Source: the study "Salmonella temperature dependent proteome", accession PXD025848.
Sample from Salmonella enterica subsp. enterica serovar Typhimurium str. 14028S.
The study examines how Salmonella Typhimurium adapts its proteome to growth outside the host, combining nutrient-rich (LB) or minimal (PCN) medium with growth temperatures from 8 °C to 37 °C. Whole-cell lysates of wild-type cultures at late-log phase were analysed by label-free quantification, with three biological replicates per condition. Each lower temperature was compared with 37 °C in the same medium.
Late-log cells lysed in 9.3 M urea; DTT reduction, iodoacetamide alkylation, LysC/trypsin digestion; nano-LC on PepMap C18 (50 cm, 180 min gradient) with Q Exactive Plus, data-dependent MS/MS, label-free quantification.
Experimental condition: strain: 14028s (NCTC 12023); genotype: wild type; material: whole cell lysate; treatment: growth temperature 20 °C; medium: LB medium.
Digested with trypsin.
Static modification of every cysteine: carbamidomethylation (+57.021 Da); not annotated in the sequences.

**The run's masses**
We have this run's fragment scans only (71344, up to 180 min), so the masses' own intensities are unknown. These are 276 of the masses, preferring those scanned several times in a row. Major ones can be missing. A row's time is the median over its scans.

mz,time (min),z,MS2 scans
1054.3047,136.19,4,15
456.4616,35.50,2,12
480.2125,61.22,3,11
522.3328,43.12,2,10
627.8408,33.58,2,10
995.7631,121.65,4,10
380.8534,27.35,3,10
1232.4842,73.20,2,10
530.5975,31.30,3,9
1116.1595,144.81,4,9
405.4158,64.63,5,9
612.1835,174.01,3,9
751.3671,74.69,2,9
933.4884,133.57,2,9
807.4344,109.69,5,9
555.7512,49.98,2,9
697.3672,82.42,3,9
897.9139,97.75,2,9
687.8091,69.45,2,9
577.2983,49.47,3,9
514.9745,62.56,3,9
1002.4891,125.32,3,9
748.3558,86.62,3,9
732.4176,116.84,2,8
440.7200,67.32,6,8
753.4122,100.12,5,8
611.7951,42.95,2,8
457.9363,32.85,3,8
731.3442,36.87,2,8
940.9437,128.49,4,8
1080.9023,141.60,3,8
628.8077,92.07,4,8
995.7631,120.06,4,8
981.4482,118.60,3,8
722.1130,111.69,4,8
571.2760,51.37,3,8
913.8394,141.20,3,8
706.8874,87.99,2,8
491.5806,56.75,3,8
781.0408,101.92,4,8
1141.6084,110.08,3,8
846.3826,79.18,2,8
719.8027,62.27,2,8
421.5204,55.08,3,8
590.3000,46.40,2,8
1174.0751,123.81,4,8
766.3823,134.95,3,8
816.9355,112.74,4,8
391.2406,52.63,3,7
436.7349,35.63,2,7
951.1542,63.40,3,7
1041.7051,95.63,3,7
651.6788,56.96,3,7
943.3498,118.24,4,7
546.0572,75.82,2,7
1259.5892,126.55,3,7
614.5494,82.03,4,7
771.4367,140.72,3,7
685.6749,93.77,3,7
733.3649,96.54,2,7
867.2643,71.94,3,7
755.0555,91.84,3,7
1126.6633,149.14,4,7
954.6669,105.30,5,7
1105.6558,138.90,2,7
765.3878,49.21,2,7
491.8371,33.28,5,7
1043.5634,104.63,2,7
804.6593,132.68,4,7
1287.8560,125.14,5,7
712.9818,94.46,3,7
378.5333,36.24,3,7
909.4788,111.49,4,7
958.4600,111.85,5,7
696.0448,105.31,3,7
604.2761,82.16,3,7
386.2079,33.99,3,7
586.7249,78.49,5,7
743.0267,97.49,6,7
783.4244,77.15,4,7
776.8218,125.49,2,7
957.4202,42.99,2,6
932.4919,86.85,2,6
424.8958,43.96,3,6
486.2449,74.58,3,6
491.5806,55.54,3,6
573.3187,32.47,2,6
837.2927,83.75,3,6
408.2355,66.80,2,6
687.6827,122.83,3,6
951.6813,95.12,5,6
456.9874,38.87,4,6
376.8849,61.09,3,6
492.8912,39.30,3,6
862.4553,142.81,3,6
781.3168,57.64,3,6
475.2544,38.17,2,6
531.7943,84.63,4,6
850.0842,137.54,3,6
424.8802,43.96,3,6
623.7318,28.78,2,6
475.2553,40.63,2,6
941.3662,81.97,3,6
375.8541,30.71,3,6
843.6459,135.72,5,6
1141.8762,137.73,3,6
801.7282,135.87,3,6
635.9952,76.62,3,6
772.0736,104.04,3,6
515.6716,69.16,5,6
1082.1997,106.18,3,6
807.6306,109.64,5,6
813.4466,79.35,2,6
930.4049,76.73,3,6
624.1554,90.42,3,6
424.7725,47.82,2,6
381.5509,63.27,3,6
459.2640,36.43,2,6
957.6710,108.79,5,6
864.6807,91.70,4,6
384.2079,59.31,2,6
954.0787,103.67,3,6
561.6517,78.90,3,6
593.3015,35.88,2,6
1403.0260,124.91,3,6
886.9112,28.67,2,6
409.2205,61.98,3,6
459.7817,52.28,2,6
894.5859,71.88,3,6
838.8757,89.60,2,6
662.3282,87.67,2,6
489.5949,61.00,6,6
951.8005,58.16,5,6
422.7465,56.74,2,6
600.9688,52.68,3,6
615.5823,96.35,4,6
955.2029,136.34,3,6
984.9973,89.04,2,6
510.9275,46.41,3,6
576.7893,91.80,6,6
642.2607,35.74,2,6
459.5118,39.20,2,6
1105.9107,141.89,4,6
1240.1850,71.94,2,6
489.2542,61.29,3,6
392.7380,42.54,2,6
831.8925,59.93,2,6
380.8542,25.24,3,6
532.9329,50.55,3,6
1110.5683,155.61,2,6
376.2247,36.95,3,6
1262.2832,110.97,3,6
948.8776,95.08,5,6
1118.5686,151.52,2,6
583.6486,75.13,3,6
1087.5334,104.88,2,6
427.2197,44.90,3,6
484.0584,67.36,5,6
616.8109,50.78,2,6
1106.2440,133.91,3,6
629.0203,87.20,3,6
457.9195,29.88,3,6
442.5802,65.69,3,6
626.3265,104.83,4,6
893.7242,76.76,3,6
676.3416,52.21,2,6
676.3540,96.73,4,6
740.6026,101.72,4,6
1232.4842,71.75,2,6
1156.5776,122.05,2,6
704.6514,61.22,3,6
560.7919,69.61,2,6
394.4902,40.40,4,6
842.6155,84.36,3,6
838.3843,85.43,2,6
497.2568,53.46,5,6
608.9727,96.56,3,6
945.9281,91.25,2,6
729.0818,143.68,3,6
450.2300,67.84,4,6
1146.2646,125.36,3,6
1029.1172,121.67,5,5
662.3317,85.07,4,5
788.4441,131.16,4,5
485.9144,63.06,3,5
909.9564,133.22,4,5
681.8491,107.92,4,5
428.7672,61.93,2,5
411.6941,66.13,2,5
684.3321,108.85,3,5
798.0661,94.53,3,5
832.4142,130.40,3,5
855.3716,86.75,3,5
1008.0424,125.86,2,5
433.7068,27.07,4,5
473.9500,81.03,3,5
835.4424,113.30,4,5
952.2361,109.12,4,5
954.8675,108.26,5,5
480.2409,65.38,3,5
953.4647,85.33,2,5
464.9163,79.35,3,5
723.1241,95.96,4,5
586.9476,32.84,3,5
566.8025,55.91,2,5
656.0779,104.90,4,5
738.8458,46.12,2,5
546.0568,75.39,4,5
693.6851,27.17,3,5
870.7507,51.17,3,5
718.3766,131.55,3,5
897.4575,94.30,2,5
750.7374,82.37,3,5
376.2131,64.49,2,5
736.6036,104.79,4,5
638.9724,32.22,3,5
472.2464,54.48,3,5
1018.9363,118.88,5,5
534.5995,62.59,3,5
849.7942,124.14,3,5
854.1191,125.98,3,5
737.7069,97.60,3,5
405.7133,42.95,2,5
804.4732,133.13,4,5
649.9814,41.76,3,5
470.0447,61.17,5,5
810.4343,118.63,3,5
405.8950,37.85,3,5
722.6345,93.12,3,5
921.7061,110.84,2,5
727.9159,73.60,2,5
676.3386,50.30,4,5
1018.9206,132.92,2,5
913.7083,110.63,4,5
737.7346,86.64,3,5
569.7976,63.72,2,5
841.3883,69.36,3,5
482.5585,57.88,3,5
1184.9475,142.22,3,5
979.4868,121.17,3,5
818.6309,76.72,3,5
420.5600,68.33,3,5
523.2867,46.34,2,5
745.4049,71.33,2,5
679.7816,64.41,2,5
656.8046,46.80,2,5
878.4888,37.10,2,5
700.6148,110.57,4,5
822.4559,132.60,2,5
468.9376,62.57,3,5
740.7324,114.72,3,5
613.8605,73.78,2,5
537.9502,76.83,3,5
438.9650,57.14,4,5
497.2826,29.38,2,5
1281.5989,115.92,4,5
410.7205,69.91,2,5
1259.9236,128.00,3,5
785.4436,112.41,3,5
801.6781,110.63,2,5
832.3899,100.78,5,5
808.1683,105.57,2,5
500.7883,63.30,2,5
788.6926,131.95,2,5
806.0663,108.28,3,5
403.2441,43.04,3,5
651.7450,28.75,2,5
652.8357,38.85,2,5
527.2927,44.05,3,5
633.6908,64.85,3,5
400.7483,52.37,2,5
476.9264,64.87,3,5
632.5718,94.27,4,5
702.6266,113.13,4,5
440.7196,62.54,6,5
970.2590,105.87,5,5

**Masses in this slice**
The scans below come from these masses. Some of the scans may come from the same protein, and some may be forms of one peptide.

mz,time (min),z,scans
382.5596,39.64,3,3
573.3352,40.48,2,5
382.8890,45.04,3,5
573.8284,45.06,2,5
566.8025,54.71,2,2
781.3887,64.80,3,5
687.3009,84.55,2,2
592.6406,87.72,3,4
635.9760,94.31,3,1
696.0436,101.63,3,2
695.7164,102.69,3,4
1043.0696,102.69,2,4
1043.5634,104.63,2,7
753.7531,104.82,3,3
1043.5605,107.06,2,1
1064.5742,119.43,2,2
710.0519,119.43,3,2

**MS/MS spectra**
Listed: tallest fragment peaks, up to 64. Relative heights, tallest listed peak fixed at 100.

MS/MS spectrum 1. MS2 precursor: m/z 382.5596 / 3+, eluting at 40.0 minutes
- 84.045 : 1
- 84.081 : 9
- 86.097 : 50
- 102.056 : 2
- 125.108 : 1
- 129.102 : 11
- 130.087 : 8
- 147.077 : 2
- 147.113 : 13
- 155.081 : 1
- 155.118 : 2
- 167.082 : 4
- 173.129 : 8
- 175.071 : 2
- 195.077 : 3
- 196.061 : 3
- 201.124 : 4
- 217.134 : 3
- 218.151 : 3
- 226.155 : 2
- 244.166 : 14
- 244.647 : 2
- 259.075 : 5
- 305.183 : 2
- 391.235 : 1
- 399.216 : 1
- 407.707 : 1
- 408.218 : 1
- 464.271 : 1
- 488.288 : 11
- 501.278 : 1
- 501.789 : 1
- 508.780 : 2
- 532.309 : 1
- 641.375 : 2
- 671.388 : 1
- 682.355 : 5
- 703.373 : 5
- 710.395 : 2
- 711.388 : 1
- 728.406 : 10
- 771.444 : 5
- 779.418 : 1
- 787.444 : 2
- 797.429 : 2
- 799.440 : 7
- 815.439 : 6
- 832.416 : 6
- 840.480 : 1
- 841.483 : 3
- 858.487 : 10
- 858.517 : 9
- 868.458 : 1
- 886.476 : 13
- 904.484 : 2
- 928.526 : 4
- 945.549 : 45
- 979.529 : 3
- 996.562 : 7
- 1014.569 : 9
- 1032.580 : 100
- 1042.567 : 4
Explained peaks: imm. K-NH3 84.081, imm. L/I 86.097, y1-H2O 129.102, y1-NH3 130.087, internal SS-CO 147.077, y1 147.113, a2 173.129, internal SS 175.071, b2 201.124, y2 218.151, y3 305.183, y9-H2O^2+ 464.271, y5 532.309, y6-NH3 671.388, b8 841.483, y8 858.517, b9 928.526, y9 945.549, y10-H2O 1014.569, y10 1032.580
Proposed sequence: LSSGLRINSAK (0.99)

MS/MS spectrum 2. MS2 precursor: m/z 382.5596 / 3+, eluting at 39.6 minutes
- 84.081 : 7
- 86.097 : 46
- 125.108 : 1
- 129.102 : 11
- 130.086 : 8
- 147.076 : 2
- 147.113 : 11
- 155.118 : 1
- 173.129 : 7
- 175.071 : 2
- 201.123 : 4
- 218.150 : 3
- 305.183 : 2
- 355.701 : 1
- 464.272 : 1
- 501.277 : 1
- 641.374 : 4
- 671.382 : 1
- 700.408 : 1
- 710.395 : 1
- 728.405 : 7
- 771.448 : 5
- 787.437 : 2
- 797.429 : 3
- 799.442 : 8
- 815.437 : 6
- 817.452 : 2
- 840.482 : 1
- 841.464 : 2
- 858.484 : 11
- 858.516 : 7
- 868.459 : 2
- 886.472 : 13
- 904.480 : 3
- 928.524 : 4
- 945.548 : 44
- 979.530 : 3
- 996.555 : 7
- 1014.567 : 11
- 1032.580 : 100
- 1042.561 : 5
Same precursor as scan 1 and at about the same time. Shared peaks include scan 1's b2, b9, y1, y2, y3, y8, y9 and y10.
Explained peaks: imm. K-NH3 84.081, imm. L/I 86.097, y1-H2O 129.102, y1-NH3 130.086, internal SS-CO 147.076, y1 147.113, a2 173.129, internal SS 175.071, b2 201.123, y2 218.150, y3 305.183, y9-H2O^2+ 464.272, y6-NH3 671.382, y8 858.516, b9 928.524, y9 945.548, y10-H2O 1014.567, y10 1032.580
Proposed sequence: LSSGLRINSAK (0.99)

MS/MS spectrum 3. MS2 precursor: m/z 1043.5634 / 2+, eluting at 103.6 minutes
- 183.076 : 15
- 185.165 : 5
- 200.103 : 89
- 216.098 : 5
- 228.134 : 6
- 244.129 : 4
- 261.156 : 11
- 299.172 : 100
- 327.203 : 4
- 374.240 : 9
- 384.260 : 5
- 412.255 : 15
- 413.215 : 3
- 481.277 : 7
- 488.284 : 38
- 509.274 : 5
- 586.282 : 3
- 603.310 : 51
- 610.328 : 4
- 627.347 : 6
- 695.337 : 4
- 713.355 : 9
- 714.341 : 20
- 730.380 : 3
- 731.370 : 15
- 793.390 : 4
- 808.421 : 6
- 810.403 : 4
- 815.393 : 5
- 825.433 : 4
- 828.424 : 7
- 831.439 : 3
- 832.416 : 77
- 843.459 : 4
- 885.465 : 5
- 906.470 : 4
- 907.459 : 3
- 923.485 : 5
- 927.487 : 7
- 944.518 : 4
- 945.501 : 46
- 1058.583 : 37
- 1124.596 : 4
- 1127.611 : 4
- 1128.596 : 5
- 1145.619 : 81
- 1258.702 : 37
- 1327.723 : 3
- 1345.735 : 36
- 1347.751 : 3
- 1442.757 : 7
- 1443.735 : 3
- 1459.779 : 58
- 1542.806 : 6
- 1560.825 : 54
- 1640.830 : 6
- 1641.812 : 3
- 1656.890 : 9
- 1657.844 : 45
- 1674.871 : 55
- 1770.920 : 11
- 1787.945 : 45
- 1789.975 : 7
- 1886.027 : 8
Explained peaks: b2-NH3 183.076, b2 200.103, internal NT 216.098, internal QV 228.134, y2-NH3 244.129, y2 261.156, b3 299.172, internal VIN 327.203, y3 374.240, a4 384.260, b4 412.255, y4 488.284, b5-NH3 509.274, y5-NH3 586.282, y5 603.310, b6 627.347, y6-NH3 714.341, y6 731.370, y7-NH3 815.393, b8 828.424, y7 832.416, y8-H2O 927.487, y8 945.501, y9 1058.583, b11-NH3 1124.596, y10-H2O 1127.611, y10-NH3 1128.596, y10 1145.619, y11 1258.702, y12-H2O 1327.723, y12 1345.735, y13-NH3 1442.757, y13 1459.779, y14-H2O 1542.806, y14 1560.825, y15-NH3 1657.844, y15 1674.871, y16-NH3 1770.920, y16 1787.945
Proposed sequence: AQVINTNSLSLLTQN[Deamidated]NLNK (0.98)

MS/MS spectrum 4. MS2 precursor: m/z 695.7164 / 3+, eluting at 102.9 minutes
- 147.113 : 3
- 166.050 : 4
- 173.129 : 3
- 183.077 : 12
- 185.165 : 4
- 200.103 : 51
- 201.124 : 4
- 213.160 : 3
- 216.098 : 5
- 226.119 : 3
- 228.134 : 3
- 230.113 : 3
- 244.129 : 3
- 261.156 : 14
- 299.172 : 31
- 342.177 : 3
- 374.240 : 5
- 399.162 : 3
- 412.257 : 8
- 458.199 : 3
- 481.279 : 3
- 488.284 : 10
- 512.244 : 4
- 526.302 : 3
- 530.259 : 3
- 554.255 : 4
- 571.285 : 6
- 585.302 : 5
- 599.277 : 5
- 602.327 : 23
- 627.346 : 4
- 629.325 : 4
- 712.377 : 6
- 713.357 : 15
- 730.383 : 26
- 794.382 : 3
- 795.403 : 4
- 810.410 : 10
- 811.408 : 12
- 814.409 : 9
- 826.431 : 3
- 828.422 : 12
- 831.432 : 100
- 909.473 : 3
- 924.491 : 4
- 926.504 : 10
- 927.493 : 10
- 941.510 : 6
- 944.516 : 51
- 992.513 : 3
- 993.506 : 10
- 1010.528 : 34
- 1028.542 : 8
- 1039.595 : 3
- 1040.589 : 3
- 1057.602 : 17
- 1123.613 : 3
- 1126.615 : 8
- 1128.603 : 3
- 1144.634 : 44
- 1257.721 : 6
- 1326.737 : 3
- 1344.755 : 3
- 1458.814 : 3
Against scan 3, this peptide measures about 0.98 Da lighter. Recurring here: that scan's b2, b3, b4, b6, b8, y2, y3 and y4. Shifted by that mass: scan 3's y5 to 602.327, y6 to 730.383, y7 to 831.432, y8 to 944.516, y9 to 1057.602.
Explained peaks: y1 147.113, internal SL-CO 173.129, b2-NH3 183.077, internal VI-CO 185.165, b2 200.103, internal SL 201.124, internal VI 213.160, internal NT 216.098, internal QV 228.134, internal TQ 230.113, y2-NH3 244.129, y2 261.156, b3 299.172, internal NNL 342.177, y3 374.240, b4 412.257, internal TQNN 458.199, y4 488.284, b5 526.302, y5-NH3 585.302, y5 602.327, b6 627.346, y6-NH3 713.357, y6 730.383, b8-H2O 810.410, y7-NH3 814.409, b8 828.422, y7 831.432, y8-H2O 926.504, y8-NH3 927.493, b9 941.510, y8 944.516, b10-H2O 1010.528, b10 1028.542, y9-H2O 1039.595, y9 1057.602, b11-H2O 1123.613, y10-H2O 1126.615, y10 1144.634, y11 1257.721, y12-H2O 1326.737, y12 1344.755
Proposed sequence: AQVINTNSLSLLTQNNLNK (0.99)

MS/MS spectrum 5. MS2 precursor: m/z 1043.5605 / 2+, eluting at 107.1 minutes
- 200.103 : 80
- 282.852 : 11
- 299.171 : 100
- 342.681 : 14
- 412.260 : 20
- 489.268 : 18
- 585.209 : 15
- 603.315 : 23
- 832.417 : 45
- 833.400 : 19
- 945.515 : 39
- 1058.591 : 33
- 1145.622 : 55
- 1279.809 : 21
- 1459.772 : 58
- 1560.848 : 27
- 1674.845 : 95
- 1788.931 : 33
Same precursor as scan 3, but 3 min later. A modification may sit on another residue here, which would move the fragments between the two sites. The peaks in common include scan 3's y5, y7, y8, y9, y10, y13, y14 and y15.
Explained peaks: b2 200.103, b3 299.171, b4 412.260, y4 489.268, y5 603.315, y7 832.417, y8 945.515, y9 1058.591, y10 1145.622, y13 1459.772, y14 1560.848, y15 1674.845
Proposed sequence: AQVINTNSLSLLTQNNLN[Deamidated]K (0.60) or AQVINTNSLSLLTQNN[Deamidated]LNK (0.30)

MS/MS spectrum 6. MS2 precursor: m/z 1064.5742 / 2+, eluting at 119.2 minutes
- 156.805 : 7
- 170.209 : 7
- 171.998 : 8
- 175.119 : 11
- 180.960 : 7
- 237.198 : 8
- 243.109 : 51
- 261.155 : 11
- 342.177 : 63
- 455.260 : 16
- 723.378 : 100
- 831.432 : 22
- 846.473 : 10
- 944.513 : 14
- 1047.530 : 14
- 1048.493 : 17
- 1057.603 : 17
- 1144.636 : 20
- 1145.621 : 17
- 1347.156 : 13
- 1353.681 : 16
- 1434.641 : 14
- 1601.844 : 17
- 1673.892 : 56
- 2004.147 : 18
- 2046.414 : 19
Explained peaks: b2 243.109, y2 261.155, b3 342.177, b4 455.260, y7 831.432, y8 944.513, y9 1057.603, y10 1144.636, y15 1673.892
Proposed sequence: [Carbamyl]-AQVINTNSLSLLTQNNLNK (0.40)

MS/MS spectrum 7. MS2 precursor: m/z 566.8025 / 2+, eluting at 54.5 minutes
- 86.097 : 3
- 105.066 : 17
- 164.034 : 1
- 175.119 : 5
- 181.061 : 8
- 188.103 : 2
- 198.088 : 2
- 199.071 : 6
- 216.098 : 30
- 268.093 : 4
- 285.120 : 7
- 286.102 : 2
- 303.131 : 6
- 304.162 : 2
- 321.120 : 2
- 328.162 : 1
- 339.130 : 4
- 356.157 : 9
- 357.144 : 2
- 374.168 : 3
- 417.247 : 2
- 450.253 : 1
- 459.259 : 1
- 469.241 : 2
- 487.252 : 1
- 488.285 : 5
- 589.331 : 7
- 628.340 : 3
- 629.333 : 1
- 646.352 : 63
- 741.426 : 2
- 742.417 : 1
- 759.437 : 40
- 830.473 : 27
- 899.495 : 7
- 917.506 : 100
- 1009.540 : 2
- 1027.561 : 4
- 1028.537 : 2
Explained peaks: imm. L/I 86.097, y1 175.119, a2 188.103, b2-H2O 198.088, b2-NH3 199.071, b2 216.098, b3-H2O 285.120, b3-NH3 286.102, b3 303.131, y2 304.162, b4-H2O 356.157, b4-NH3 357.144, b4 374.168, y3 417.247, y9-H2O^2+ 450.253, y9^2+ 459.259, b5-H2O 469.241, b5 487.252, y4 488.285, y5 589.331, y6-H2O 628.340, y6-NH3 629.333, y6 646.352, y7-H2O 741.426, y7-NH3 742.417, y7 759.437, y8 830.473, y9-H2O 899.495, y9 917.506, y10-H2O 1027.561, y10-NH3 1028.537
Proposed sequence: SQSALGTAIER (0.99)

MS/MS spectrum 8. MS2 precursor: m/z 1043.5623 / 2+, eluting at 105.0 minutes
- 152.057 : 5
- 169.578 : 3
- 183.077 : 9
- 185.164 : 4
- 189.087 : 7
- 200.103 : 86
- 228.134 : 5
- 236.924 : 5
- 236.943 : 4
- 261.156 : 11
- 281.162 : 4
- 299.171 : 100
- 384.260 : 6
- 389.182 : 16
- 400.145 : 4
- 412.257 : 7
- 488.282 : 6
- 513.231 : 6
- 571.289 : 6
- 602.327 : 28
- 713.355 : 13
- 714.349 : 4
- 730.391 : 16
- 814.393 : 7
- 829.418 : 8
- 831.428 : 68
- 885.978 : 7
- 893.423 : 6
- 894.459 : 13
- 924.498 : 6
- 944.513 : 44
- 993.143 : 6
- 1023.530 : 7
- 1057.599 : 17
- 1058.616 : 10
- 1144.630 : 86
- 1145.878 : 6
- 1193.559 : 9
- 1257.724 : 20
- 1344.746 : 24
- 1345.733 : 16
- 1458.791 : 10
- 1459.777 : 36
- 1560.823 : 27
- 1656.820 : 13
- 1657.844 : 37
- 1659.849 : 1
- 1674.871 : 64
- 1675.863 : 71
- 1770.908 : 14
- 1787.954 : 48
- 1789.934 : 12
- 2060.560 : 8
The same precursor as scan 3. A modification may sit on another residue here, which would move the fragments between the two sites. Recurring here: that scan's b3, b4, y2, y4, y13, y14, y15 and y16.
Explained peaks: b2-NH3 183.077, b2 200.103, internal QV 228.134, y2 261.156, b3-H2O 281.162, b3 299.171, a4 384.260, b4 412.257, y4 488.282, y5 602.327, y6-NH3 713.355, y6 730.391, y7 831.428, y8 944.513, y9 1057.599, y10 1144.630, y11 1257.724, y12 1344.746, y13 1459.777, y14 1560.823, y15-NH3 1657.844, y15 1674.871, y15 isotope 1675.863, y16-NH3 1770.908, y16 1787.954
Proposed sequence: AQVINTN[Deamidated]SLSLLTQNNLNK (0.95)

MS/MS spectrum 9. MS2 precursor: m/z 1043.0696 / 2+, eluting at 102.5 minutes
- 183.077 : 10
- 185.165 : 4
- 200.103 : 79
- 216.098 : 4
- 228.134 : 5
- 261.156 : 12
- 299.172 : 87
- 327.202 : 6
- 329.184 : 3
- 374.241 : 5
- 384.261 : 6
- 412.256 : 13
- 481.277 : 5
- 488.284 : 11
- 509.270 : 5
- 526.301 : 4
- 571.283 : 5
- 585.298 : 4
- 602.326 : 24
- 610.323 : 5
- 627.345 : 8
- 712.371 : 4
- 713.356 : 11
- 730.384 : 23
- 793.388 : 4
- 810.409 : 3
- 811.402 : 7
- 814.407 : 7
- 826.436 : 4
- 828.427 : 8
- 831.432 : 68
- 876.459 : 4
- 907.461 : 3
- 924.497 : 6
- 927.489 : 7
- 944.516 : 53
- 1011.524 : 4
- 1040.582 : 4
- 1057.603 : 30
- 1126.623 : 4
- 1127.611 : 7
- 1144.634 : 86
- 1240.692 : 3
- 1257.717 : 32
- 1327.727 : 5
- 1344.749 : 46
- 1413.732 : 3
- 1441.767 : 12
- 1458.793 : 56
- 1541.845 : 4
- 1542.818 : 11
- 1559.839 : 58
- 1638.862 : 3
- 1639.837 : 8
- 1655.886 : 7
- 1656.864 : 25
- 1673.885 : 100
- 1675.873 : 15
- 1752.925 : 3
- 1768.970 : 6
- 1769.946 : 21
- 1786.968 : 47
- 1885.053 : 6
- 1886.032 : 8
The same neutral mass as scan 4, in a different charge state and at about the same time. The peaks in common include scan 4's y5, y6, y7, y8, y9, y10, y11 and y12.
Explained peaks: b2-NH3 183.077, b2 200.103, internal NT 216.098, internal QV 228.134, y2 261.156, b3 299.172, internal VIN 327.202, internal INT 329.184, y3 374.241, a4 384.261, b4 412.256, y4 488.284, b5-NH3 509.270, b5 526.301, y5-NH3 585.298, y5 602.326, b6-NH3 610.323, b6 627.345, y6-NH3 713.356, y6 730.384, b8-H2O 810.409, b8-NH3 811.402, y7-NH3 814.407, b8 828.427, y7 831.432, y8-NH3 927.489, y8 944.516, y9-NH3 1040.582, y9 1057.603, y10-H2O 1126.623, y10-NH3 1127.611, y10 1144.634, y11-NH3 1240.692, y11 1257.717, y12-NH3 1327.727, y12 1344.749, y13-NH3 1441.767, y13 1458.793, y14-NH3 1542.818, y14 1559.839, y15-H2O 1655.886, y15-NH3 1656.864, y15 1673.885, y16-H2O 1768.970, y16-NH3 1769.946, y16 1786.968, y17 1886.032
Proposed sequence: AQVINTNSLSLLTQNNLNK (0.99)

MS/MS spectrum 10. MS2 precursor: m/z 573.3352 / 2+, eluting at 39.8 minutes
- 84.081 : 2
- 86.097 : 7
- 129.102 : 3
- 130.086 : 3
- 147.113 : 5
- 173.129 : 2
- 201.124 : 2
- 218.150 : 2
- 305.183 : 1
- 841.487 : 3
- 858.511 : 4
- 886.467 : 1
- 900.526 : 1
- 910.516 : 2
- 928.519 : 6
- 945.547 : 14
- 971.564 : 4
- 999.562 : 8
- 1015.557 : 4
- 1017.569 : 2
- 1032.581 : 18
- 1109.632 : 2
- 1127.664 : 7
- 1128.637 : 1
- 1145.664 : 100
The same neutral mass as scan 1, at another charge and at about the same time. Recurring here: scan 1's b8, b9, y1, y2, y3, y8, y9 and y10.
Explained peaks: imm. K-NH3 84.081, imm. L/I 86.097, y1-H2O 129.102, y1-NH3 130.086, y1 147.113, a2 173.129, b2 201.124, y2 218.150, y3 305.183, b8 841.487, y8 858.511, a9 900.526, b9-H2O 910.516, b9 928.519, y9 945.547, a10 971.564, b10 999.562, y10-NH3 1015.557, y10 1032.581, precursor 1145.664
Proposed sequence: LSSGLRINSAK (0.99)

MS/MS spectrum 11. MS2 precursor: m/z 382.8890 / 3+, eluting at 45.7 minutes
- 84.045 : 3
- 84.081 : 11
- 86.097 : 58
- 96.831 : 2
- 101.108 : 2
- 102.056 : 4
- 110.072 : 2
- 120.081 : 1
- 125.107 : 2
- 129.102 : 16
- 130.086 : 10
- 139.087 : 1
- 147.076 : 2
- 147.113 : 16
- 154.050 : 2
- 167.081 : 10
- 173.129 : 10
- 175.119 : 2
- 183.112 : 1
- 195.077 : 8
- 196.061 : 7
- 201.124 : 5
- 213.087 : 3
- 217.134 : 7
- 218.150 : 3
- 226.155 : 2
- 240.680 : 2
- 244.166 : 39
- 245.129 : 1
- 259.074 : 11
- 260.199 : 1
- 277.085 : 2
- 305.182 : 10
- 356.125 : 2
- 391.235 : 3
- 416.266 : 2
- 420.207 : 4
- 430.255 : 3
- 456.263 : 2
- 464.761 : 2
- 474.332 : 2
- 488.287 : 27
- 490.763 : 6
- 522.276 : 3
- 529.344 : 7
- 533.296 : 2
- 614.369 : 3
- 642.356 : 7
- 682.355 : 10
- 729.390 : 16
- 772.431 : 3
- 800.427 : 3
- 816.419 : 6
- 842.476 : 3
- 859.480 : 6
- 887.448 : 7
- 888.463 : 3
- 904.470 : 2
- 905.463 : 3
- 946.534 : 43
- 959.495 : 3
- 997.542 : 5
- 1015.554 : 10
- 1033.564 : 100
Compared with scan 1, the neutral mass is about 0.99 Da heavier. Shared peaks include scan 1's b2, y1, y2 and y3. Moved by the same mass: scan 1's b8 to 842.476, y5 to 533.296, y9 to 946.534, y10 to 1033.564.
Explained peaks: imm. K-NH3 84.081, imm. L/I 86.097, imm. K 101.108, y1-H2O 129.102, y1-NH3 130.086, y1 147.113, a2 173.129, b2-H2O 183.112, b2 201.124, y2 218.150, y3 305.182, y4 420.207, y8^2+ 430.255, y9-H2O^2+ 464.761, y5 533.296, b6 614.369, b8 842.476, y9 946.534, y10-H2O 1015.554, y10 1033.564
Proposed sequence: LSSGLRIN[Deamidated]SAK (0.99)

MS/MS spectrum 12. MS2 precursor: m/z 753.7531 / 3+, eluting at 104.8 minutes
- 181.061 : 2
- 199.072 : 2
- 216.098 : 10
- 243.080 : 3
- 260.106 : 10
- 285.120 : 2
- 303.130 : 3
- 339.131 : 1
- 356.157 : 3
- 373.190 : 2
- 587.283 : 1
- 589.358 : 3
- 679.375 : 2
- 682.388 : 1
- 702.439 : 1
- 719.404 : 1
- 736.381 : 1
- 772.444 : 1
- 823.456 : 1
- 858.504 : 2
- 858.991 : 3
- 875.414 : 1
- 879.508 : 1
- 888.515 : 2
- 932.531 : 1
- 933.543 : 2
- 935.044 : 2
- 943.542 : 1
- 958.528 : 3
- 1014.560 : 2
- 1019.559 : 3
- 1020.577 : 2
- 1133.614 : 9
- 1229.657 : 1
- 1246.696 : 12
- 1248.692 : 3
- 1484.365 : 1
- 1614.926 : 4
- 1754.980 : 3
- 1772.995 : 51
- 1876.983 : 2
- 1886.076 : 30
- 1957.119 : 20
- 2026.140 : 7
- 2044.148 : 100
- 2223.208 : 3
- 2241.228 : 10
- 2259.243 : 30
Relative to scan 7, this peptide measures about 1126.65 Da heavier. Shared peaks include scan 7's b2 and b3. Moved by the same mass: that scan's y4 to 1614.926 (y15 here), y6 to 1772.995 (y17 here), y7 to 1886.076 (y18 here), y8 to 1957.119 (y19 here), y9 to 2044.148 (y20 here).
Explained peaks: b2-NH3 199.072, b2 216.098, b3-H2O 285.120, b3 303.130, b4-H2O 356.157, y14^2+ 772.444, y18^2+ 943.542, y10-H2O 1014.560, y15 1614.926, y17-H2O 1754.980, y17 1772.995, y18 1886.076, y19 1957.119, y20-H2O 2026.140, y20 2044.148, precursor 2259.243
Proposed sequence: SQSALGTAIERLSSGLRINSAK (0.90)
Further peaks fit a co-eluting peptide: MQLNSTEISELIK [z=2] - b2 260.106, b3 373.190, y5 589.358, y6 702.439, y8 932.531, y9 1019.559

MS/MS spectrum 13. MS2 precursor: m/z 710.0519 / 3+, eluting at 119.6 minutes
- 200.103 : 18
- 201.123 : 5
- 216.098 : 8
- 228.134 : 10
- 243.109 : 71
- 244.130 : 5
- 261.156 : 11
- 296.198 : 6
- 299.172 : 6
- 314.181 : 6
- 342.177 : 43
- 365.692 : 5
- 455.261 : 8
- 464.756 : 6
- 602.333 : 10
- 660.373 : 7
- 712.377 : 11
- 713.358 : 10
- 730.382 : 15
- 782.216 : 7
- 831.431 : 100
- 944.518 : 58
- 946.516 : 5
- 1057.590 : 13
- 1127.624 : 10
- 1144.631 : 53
Against scan 4, this peptide measures about 43.01 Da heavier. The peaks in common include scan 4's y2, y5, y6, y7, y8, y9 and y10. Moved by the same mass: scan 4's b2 to 243.109, b3 to 342.177, b4 to 455.261.
Explained peaks: internal SL 201.123, internal NT 216.098, internal QV 228.134, b2 243.109, y2-NH3 244.130, y2 261.156, a3 314.181, b3 342.177, y6^2+ 365.692, b4 455.261, y5 602.333, y6-NH3 713.358, y6 730.382, y7 831.431, y8 944.518, y9 1057.590, y10 1144.631
Proposed sequence: [Carbamyl]-AQVINTNSLSLLTQNNLNK (0.85)

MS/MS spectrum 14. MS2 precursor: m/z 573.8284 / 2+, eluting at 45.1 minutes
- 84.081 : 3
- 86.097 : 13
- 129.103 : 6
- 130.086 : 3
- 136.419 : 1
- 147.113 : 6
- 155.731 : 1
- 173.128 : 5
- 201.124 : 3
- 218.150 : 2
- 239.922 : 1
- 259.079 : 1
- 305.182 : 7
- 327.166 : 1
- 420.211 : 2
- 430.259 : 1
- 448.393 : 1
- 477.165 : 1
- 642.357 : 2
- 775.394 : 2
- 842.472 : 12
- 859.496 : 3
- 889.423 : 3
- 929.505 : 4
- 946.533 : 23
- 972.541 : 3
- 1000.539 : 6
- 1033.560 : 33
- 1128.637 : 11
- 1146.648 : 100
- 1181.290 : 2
The same neutral mass as scan 11, at another charge. Recurring here: scan 11's b8, y1, y2, y3, y4, y8^2+, y9 and y10.
Explained peaks: imm. K-NH3 84.081, imm. L/I 86.097, y1-H2O 129.103, y1-NH3 130.086, y1 147.113, a2 173.128, b2 201.124, y2 218.150, y3 305.182, b4-H2O 327.166, y4 420.211, y8^2+ 430.259, b8 842.472, y8 859.496, b9 929.505, y9 946.533, a10 972.541, b10 1000.539, y10 1033.560, precursor 1146.648
Proposed sequence: LSSGLRIN[Deamidated]SAK (0.99)

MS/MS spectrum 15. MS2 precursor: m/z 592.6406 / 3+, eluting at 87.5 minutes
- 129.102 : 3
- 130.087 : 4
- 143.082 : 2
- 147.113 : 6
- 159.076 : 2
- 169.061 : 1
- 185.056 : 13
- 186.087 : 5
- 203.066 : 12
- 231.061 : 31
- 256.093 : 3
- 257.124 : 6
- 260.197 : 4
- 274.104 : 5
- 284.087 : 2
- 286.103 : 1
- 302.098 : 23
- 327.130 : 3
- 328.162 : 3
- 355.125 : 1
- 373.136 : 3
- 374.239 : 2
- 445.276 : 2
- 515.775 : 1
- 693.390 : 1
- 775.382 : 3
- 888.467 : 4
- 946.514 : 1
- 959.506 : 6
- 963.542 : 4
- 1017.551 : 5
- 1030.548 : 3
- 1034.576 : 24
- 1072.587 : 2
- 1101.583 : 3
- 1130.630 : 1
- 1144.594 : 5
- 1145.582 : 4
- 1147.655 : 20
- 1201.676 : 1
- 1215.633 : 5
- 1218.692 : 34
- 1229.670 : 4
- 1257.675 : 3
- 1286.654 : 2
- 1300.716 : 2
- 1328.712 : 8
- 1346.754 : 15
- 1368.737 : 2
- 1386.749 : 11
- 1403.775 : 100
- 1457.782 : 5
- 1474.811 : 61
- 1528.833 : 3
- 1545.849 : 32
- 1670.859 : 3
Explained peaks: y1-H2O 129.102, y1-NH3 130.087, internal AA 143.082, y1 147.113, internal GQ 186.087, a2 203.066, b2 231.061, internal AGQ 257.124, y2 260.197, a3 274.104, b3-H2O 284.087, b3 302.098, internal AAGQ 328.162, b4-H2O 355.125, b4 373.136, y3 374.239, y4 445.276, y6 693.390, y8-NH3 946.514, y8 963.542, y9-NH3 1017.551, y9 1034.576, y10-NH3 1130.630, y10 1147.655, y11-NH3 1201.676, y11 1218.692, y12 1346.754, y13-NH3 1386.749, y13 1403.775, y14-NH3 1457.782, y14 1474.811, y15-NH3 1528.833, y15 1545.849
Proposed sequence: DDAAGQAIANRFTANIK (0.99)

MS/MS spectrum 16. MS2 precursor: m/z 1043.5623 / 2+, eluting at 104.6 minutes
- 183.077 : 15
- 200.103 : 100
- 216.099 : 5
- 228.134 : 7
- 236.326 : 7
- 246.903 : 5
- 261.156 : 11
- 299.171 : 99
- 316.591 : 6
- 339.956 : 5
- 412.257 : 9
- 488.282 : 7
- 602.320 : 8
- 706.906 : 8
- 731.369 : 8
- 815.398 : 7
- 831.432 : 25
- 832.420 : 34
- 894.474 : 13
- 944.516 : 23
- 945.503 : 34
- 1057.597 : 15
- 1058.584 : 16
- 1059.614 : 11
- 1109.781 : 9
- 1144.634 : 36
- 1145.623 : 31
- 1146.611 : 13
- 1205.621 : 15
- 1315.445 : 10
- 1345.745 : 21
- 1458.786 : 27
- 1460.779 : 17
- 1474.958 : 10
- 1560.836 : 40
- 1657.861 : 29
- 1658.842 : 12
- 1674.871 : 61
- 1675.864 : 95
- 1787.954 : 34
Same precursor as scan 8 and at about the same time. A modification may sit on another residue here, which would move the fragments between the two sites. Shared peaks include scan 8's b2, b3, b4, y2, y4, y14, y15 and y16.
Explained peaks: b2-NH3 183.077, b2 200.103, internal NT 216.099, internal QV 228.134, y2 261.156, b3 299.171, b4 412.257, y4 488.282, y6 731.369, y7-NH3 815.398, y7 832.420, y16^2+ 894.474, y8 945.503, y9 1058.584, y10 1145.623, y12 1345.745, y14 1560.836, y15-NH3 1657.861, y15 1674.871, y15 isotope 1675.864, y16 1787.954
Proposed sequence: AQVINTNSLSLLTQN[Deamidated]NLNK (0.50) or AQVINTNSLSLLTQ[Deamidated]NNLNK (0.40)

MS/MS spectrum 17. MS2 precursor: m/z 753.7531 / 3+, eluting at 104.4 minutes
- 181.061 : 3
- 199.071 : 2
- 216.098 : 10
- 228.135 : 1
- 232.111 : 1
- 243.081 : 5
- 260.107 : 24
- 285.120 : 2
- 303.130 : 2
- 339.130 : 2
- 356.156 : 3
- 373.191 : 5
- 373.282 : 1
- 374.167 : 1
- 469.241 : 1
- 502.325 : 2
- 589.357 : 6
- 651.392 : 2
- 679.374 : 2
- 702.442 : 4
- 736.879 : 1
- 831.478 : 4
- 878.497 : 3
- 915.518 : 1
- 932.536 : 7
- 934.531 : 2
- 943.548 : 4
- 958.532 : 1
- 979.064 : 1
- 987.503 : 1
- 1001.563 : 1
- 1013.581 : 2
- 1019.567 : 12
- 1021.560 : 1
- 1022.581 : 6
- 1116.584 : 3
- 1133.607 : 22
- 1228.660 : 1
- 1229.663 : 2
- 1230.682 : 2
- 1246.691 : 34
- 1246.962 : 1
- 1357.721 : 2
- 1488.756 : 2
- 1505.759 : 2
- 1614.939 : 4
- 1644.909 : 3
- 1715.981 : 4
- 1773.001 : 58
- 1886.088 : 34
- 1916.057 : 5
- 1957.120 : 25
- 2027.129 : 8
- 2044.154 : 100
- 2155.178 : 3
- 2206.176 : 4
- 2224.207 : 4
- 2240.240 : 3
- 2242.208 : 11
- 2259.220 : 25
The same precursor as scan 12 and at about the same time. Shared peaks include that scan's b2, b3, y15, y17, y18, y18^2+, y19 and y20.
Explained peaks: b2-NH3 199.071, b2 216.098, internal IN 228.135, b3-H2O 285.120, b3 303.130, b4-H2O 356.156, b4 374.167, b5-H2O 469.241, y12^2+ 651.392, y17-NH3^2+ 878.497, y18^2+ 943.548, y19^2+ 979.064, y20-H2O^2+ 1013.581, b20^2+ 1021.560, y20^2+ 1022.581, y15 1614.939, y16 1715.981, y17 1773.001, y18 1886.088, y19 1957.120, y20-NH3 2027.129, y20 2044.154, y21-NH3 2155.178
Proposed sequence: SQSALGTAIERLSSGLRINSAK (0.90)
Further peaks fit a co-eluting peptide: MQLNSTEISELIK [z=2] - b2 260.107, b3 373.191, y3 373.282, y4 502.325, y5 589.357, y6 702.442, y7 831.478, y8 932.536, y9 1019.567, y10 1133.607, y11 1246.691

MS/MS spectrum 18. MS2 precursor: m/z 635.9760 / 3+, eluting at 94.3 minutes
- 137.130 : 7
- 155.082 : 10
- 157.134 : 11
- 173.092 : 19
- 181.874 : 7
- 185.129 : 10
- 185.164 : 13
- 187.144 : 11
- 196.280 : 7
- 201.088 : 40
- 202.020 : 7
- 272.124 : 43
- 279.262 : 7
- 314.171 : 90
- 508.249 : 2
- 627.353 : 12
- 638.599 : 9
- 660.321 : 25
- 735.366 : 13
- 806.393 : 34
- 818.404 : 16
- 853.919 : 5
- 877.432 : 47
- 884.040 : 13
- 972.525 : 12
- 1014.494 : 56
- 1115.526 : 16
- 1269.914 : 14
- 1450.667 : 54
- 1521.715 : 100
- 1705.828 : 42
Explained peaks: internal GP 155.082, internal AL-CO 157.134, a2 173.092, internal AL 185.129, b2 201.088, b3 272.124, internal EAL 314.171, y12^2+ 660.321, y6 735.366, y7 806.393, y8 877.432, y9 1014.494, y10 1115.526, y13 1450.667, y14 1521.715, y16 1705.828
Proposed sequence: AEALAMGFTHAACGPFVR (0.99)

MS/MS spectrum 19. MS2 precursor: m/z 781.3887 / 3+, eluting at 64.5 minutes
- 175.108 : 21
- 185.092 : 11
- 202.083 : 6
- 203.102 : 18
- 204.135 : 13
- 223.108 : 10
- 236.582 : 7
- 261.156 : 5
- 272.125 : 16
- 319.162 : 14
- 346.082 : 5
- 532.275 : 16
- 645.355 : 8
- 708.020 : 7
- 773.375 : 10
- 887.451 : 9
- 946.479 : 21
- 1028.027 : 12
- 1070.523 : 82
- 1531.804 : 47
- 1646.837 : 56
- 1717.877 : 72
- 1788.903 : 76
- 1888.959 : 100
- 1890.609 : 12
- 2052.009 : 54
Explained peaks: a2 175.108, b2-H2O 185.092, b2 203.102, y2 204.135, internal GVD 272.125, y3 319.162, y6 532.275, y7 645.355, y9 887.451, y22^2+ 1070.523
Proposed sequence: TTTYTAADGTTKTAANQLGGVDGK (0.90)

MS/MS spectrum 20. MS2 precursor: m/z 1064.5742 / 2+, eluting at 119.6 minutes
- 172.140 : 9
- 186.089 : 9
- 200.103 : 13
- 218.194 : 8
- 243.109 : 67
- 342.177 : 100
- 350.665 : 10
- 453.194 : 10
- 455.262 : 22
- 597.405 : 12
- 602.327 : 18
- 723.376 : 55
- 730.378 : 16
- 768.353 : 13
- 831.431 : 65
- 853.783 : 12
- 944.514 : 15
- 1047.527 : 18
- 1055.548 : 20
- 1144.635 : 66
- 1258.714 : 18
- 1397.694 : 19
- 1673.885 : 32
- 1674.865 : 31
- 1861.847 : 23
Explained peaks: b2 243.109, b3 342.177, b4 455.262, y5 602.327, y6 730.378, y7 831.431, y8 944.514, y10 1144.635, y15 1673.885
Proposed sequence: [Carbamyl]-AQVINTNSLSLLTQNNLNK (0.40)

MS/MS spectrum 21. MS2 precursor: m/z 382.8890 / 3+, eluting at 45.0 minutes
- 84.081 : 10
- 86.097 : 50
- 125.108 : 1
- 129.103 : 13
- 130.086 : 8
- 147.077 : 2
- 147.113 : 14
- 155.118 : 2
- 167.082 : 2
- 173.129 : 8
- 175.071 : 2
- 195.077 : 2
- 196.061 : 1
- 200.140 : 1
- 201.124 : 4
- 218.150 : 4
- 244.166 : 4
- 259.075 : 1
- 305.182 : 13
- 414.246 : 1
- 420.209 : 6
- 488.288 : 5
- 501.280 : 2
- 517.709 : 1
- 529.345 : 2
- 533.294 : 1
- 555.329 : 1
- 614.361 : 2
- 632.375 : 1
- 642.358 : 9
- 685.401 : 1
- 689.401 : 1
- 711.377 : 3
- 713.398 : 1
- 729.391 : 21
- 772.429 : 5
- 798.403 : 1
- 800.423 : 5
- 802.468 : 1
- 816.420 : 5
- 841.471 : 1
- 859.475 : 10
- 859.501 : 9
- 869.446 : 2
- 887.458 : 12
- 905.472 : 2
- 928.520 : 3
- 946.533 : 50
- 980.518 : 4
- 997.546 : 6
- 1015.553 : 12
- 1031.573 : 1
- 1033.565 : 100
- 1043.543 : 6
Same precursor as scan 11. Shared peaks include scan 11's b6, y1, y2, y3, y4, y5, y9 and y10.
Explained peaks: imm. K-NH3 84.081, imm. L/I 86.097, y1-H2O 129.103, y1-NH3 130.086, internal SS-CO 147.077, y1 147.113, a2 173.129, internal SS 175.071, y2-H2O 200.140, b2 201.124, y2 218.150, y3 305.182, internal SGLR 414.246, y4 420.209, y5 533.294, b6 614.361, y6 689.401, y8 859.501, y9-H2O 928.520, y9 946.533, y10-H2O 1015.553, y10 1033.565
Proposed sequence: LSSGLRIN[Deamidated]SAK (0.99)

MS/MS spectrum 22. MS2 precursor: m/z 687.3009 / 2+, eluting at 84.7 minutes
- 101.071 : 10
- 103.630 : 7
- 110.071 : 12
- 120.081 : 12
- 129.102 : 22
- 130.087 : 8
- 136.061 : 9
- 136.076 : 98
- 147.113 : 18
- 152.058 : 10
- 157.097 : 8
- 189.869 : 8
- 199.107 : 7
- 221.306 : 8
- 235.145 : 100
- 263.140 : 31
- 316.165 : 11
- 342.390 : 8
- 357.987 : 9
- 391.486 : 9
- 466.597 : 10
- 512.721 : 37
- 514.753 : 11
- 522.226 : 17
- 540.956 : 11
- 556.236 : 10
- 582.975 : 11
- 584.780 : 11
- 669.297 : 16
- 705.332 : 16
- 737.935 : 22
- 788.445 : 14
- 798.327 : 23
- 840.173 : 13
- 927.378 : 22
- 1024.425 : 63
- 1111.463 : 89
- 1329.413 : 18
Explained peaks: imm. F 120.081, y1-H2O 129.102, y1-NH3 130.087, imm. Y 136.076, y1 147.113, a2 235.145, b2 263.140, y8^2+ 512.721, y4 522.226, y9^2+ 556.236, y5 669.297, y6 798.327, y7 927.378, y8 1024.425, y9 1111.463
Proposed sequence: YVSPEEFDEMK (0.99)

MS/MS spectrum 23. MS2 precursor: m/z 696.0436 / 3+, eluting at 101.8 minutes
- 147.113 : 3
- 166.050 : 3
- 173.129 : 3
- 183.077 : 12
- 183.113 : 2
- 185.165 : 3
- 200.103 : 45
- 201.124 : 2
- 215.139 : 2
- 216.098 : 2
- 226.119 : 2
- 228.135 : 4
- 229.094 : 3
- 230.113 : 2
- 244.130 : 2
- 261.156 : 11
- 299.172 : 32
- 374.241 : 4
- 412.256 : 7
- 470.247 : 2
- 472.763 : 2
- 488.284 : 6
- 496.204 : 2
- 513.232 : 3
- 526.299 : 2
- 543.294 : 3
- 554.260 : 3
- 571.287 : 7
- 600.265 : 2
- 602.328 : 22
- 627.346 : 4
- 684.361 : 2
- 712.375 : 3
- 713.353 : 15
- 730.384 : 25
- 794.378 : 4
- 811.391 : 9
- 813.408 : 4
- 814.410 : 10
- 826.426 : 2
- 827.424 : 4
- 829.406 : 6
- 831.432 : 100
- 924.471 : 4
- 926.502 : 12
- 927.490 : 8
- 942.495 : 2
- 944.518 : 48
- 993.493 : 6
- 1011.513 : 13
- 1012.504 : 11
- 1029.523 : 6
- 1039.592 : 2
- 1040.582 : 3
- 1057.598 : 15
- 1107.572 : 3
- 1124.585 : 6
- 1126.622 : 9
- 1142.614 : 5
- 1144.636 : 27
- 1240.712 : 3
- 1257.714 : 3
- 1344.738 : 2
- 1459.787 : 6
The same neutral mass as scan 8, in a different charge state, but 3 min earlier. Shared peaks include that scan's y6, y7, y8, y9, y10, y11, y12 and y13.
Explained peaks: y1 147.113, internal SL-CO 173.129, b2-NH3 183.077, internal SL-H2O 183.113, b2 200.103, internal SL 201.124, internal LT 215.139, internal NT 216.098, internal QV 228.135, internal NN 229.094, internal TQ 230.113, y2-NH3 244.130, y2 261.156, b3 299.172, y3 374.241, b4 412.256, y8^2+ 472.763, y4 488.284, b5 526.299, y5 602.328, b6 627.346, y6-NH3 713.353, y6 730.384, b8-H2O 811.391, y7-NH3 814.410, b8 829.406, y7 831.432, y8-H2O 926.502, y8-NH3 927.490, b9 942.495, y8 944.518, b10-H2O 1011.513, b10-NH3 1012.504, b10 1029.523, y9-H2O 1039.592, y9-NH3 1040.582, y9 1057.598, y10-H2O 1126.622, b11 1142.614, y10 1144.636, y11 1257.714, y12 1344.738, y13 1459.787
Proposed sequence: AQVINTN[Deamidated]SLSLLTQNNLNK (0.98)

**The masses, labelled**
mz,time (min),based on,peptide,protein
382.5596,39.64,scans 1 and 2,LSSGLRINSAK,fliC (or a close relative)
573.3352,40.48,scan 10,LSSGLRINSAK,fliC (or a close relative)
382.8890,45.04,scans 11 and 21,LSSGLRIN[Deamidated]SAK,fliC (or a close relative)
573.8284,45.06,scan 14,LSSGLRIN[Deamidated]SAK,fliC (or a close relative)
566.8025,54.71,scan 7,SQSALGTAIER,fliC (or a close relative)
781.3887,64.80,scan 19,TTTYTAADGTTKTAANQLGGVDGK,a variant or close relative of fliC
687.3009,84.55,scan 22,YVSPEEFDEMK,lipA
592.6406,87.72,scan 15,DDAAGQAIANRFTANIK,fliC (or a close relative)
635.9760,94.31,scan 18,AEALAMGFTHAACGPFVR,lipA
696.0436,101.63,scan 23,AQVINTN[Deamidated]SLSLLTQNNLNK,fliC (or a close relative)
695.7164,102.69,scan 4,AQVINTNSLSLLTQNNLNK,fliC (or a close relative)
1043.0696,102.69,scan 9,AQVINTNSLSLLTQNNLNK,fliC (or a close relative)
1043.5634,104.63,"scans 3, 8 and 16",AQVINTNSLSLLTQN[Deamidated]NLNK,fliC (or a close relative)
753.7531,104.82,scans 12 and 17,SQSALGTAIERLSSGLRINSAK,fliC (or a close relative)
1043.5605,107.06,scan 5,AQVINTNSLSLLTQNNLN[Deamidated]K (site uncertain),fliC (or a close relative)
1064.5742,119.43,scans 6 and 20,[Carbamyl]-AQVINTNSLSLLTQNNLNK (only a guess),"fliC (or a close relative), if the peptide is right"
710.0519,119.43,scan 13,[Carbamyl]-AQVINTNSLSLLTQNNLNK,fliC (or a close relative)

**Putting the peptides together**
- Scans 1, 2, 3, 4, 5, 7, 8, 9, 10, 11, 12, 13, 14, 15, 16, 17, 19, 21 and 23: 6 peptides of Flagellin (fliC, P06179) or of its close relatives. Scans 6 and 20 may belong here too.
- Scans 18 and 22: 2 peptides of Lipoyl synthase (lipA, Q8ZR04). These scans cover residues 278-306 of its 321 residues.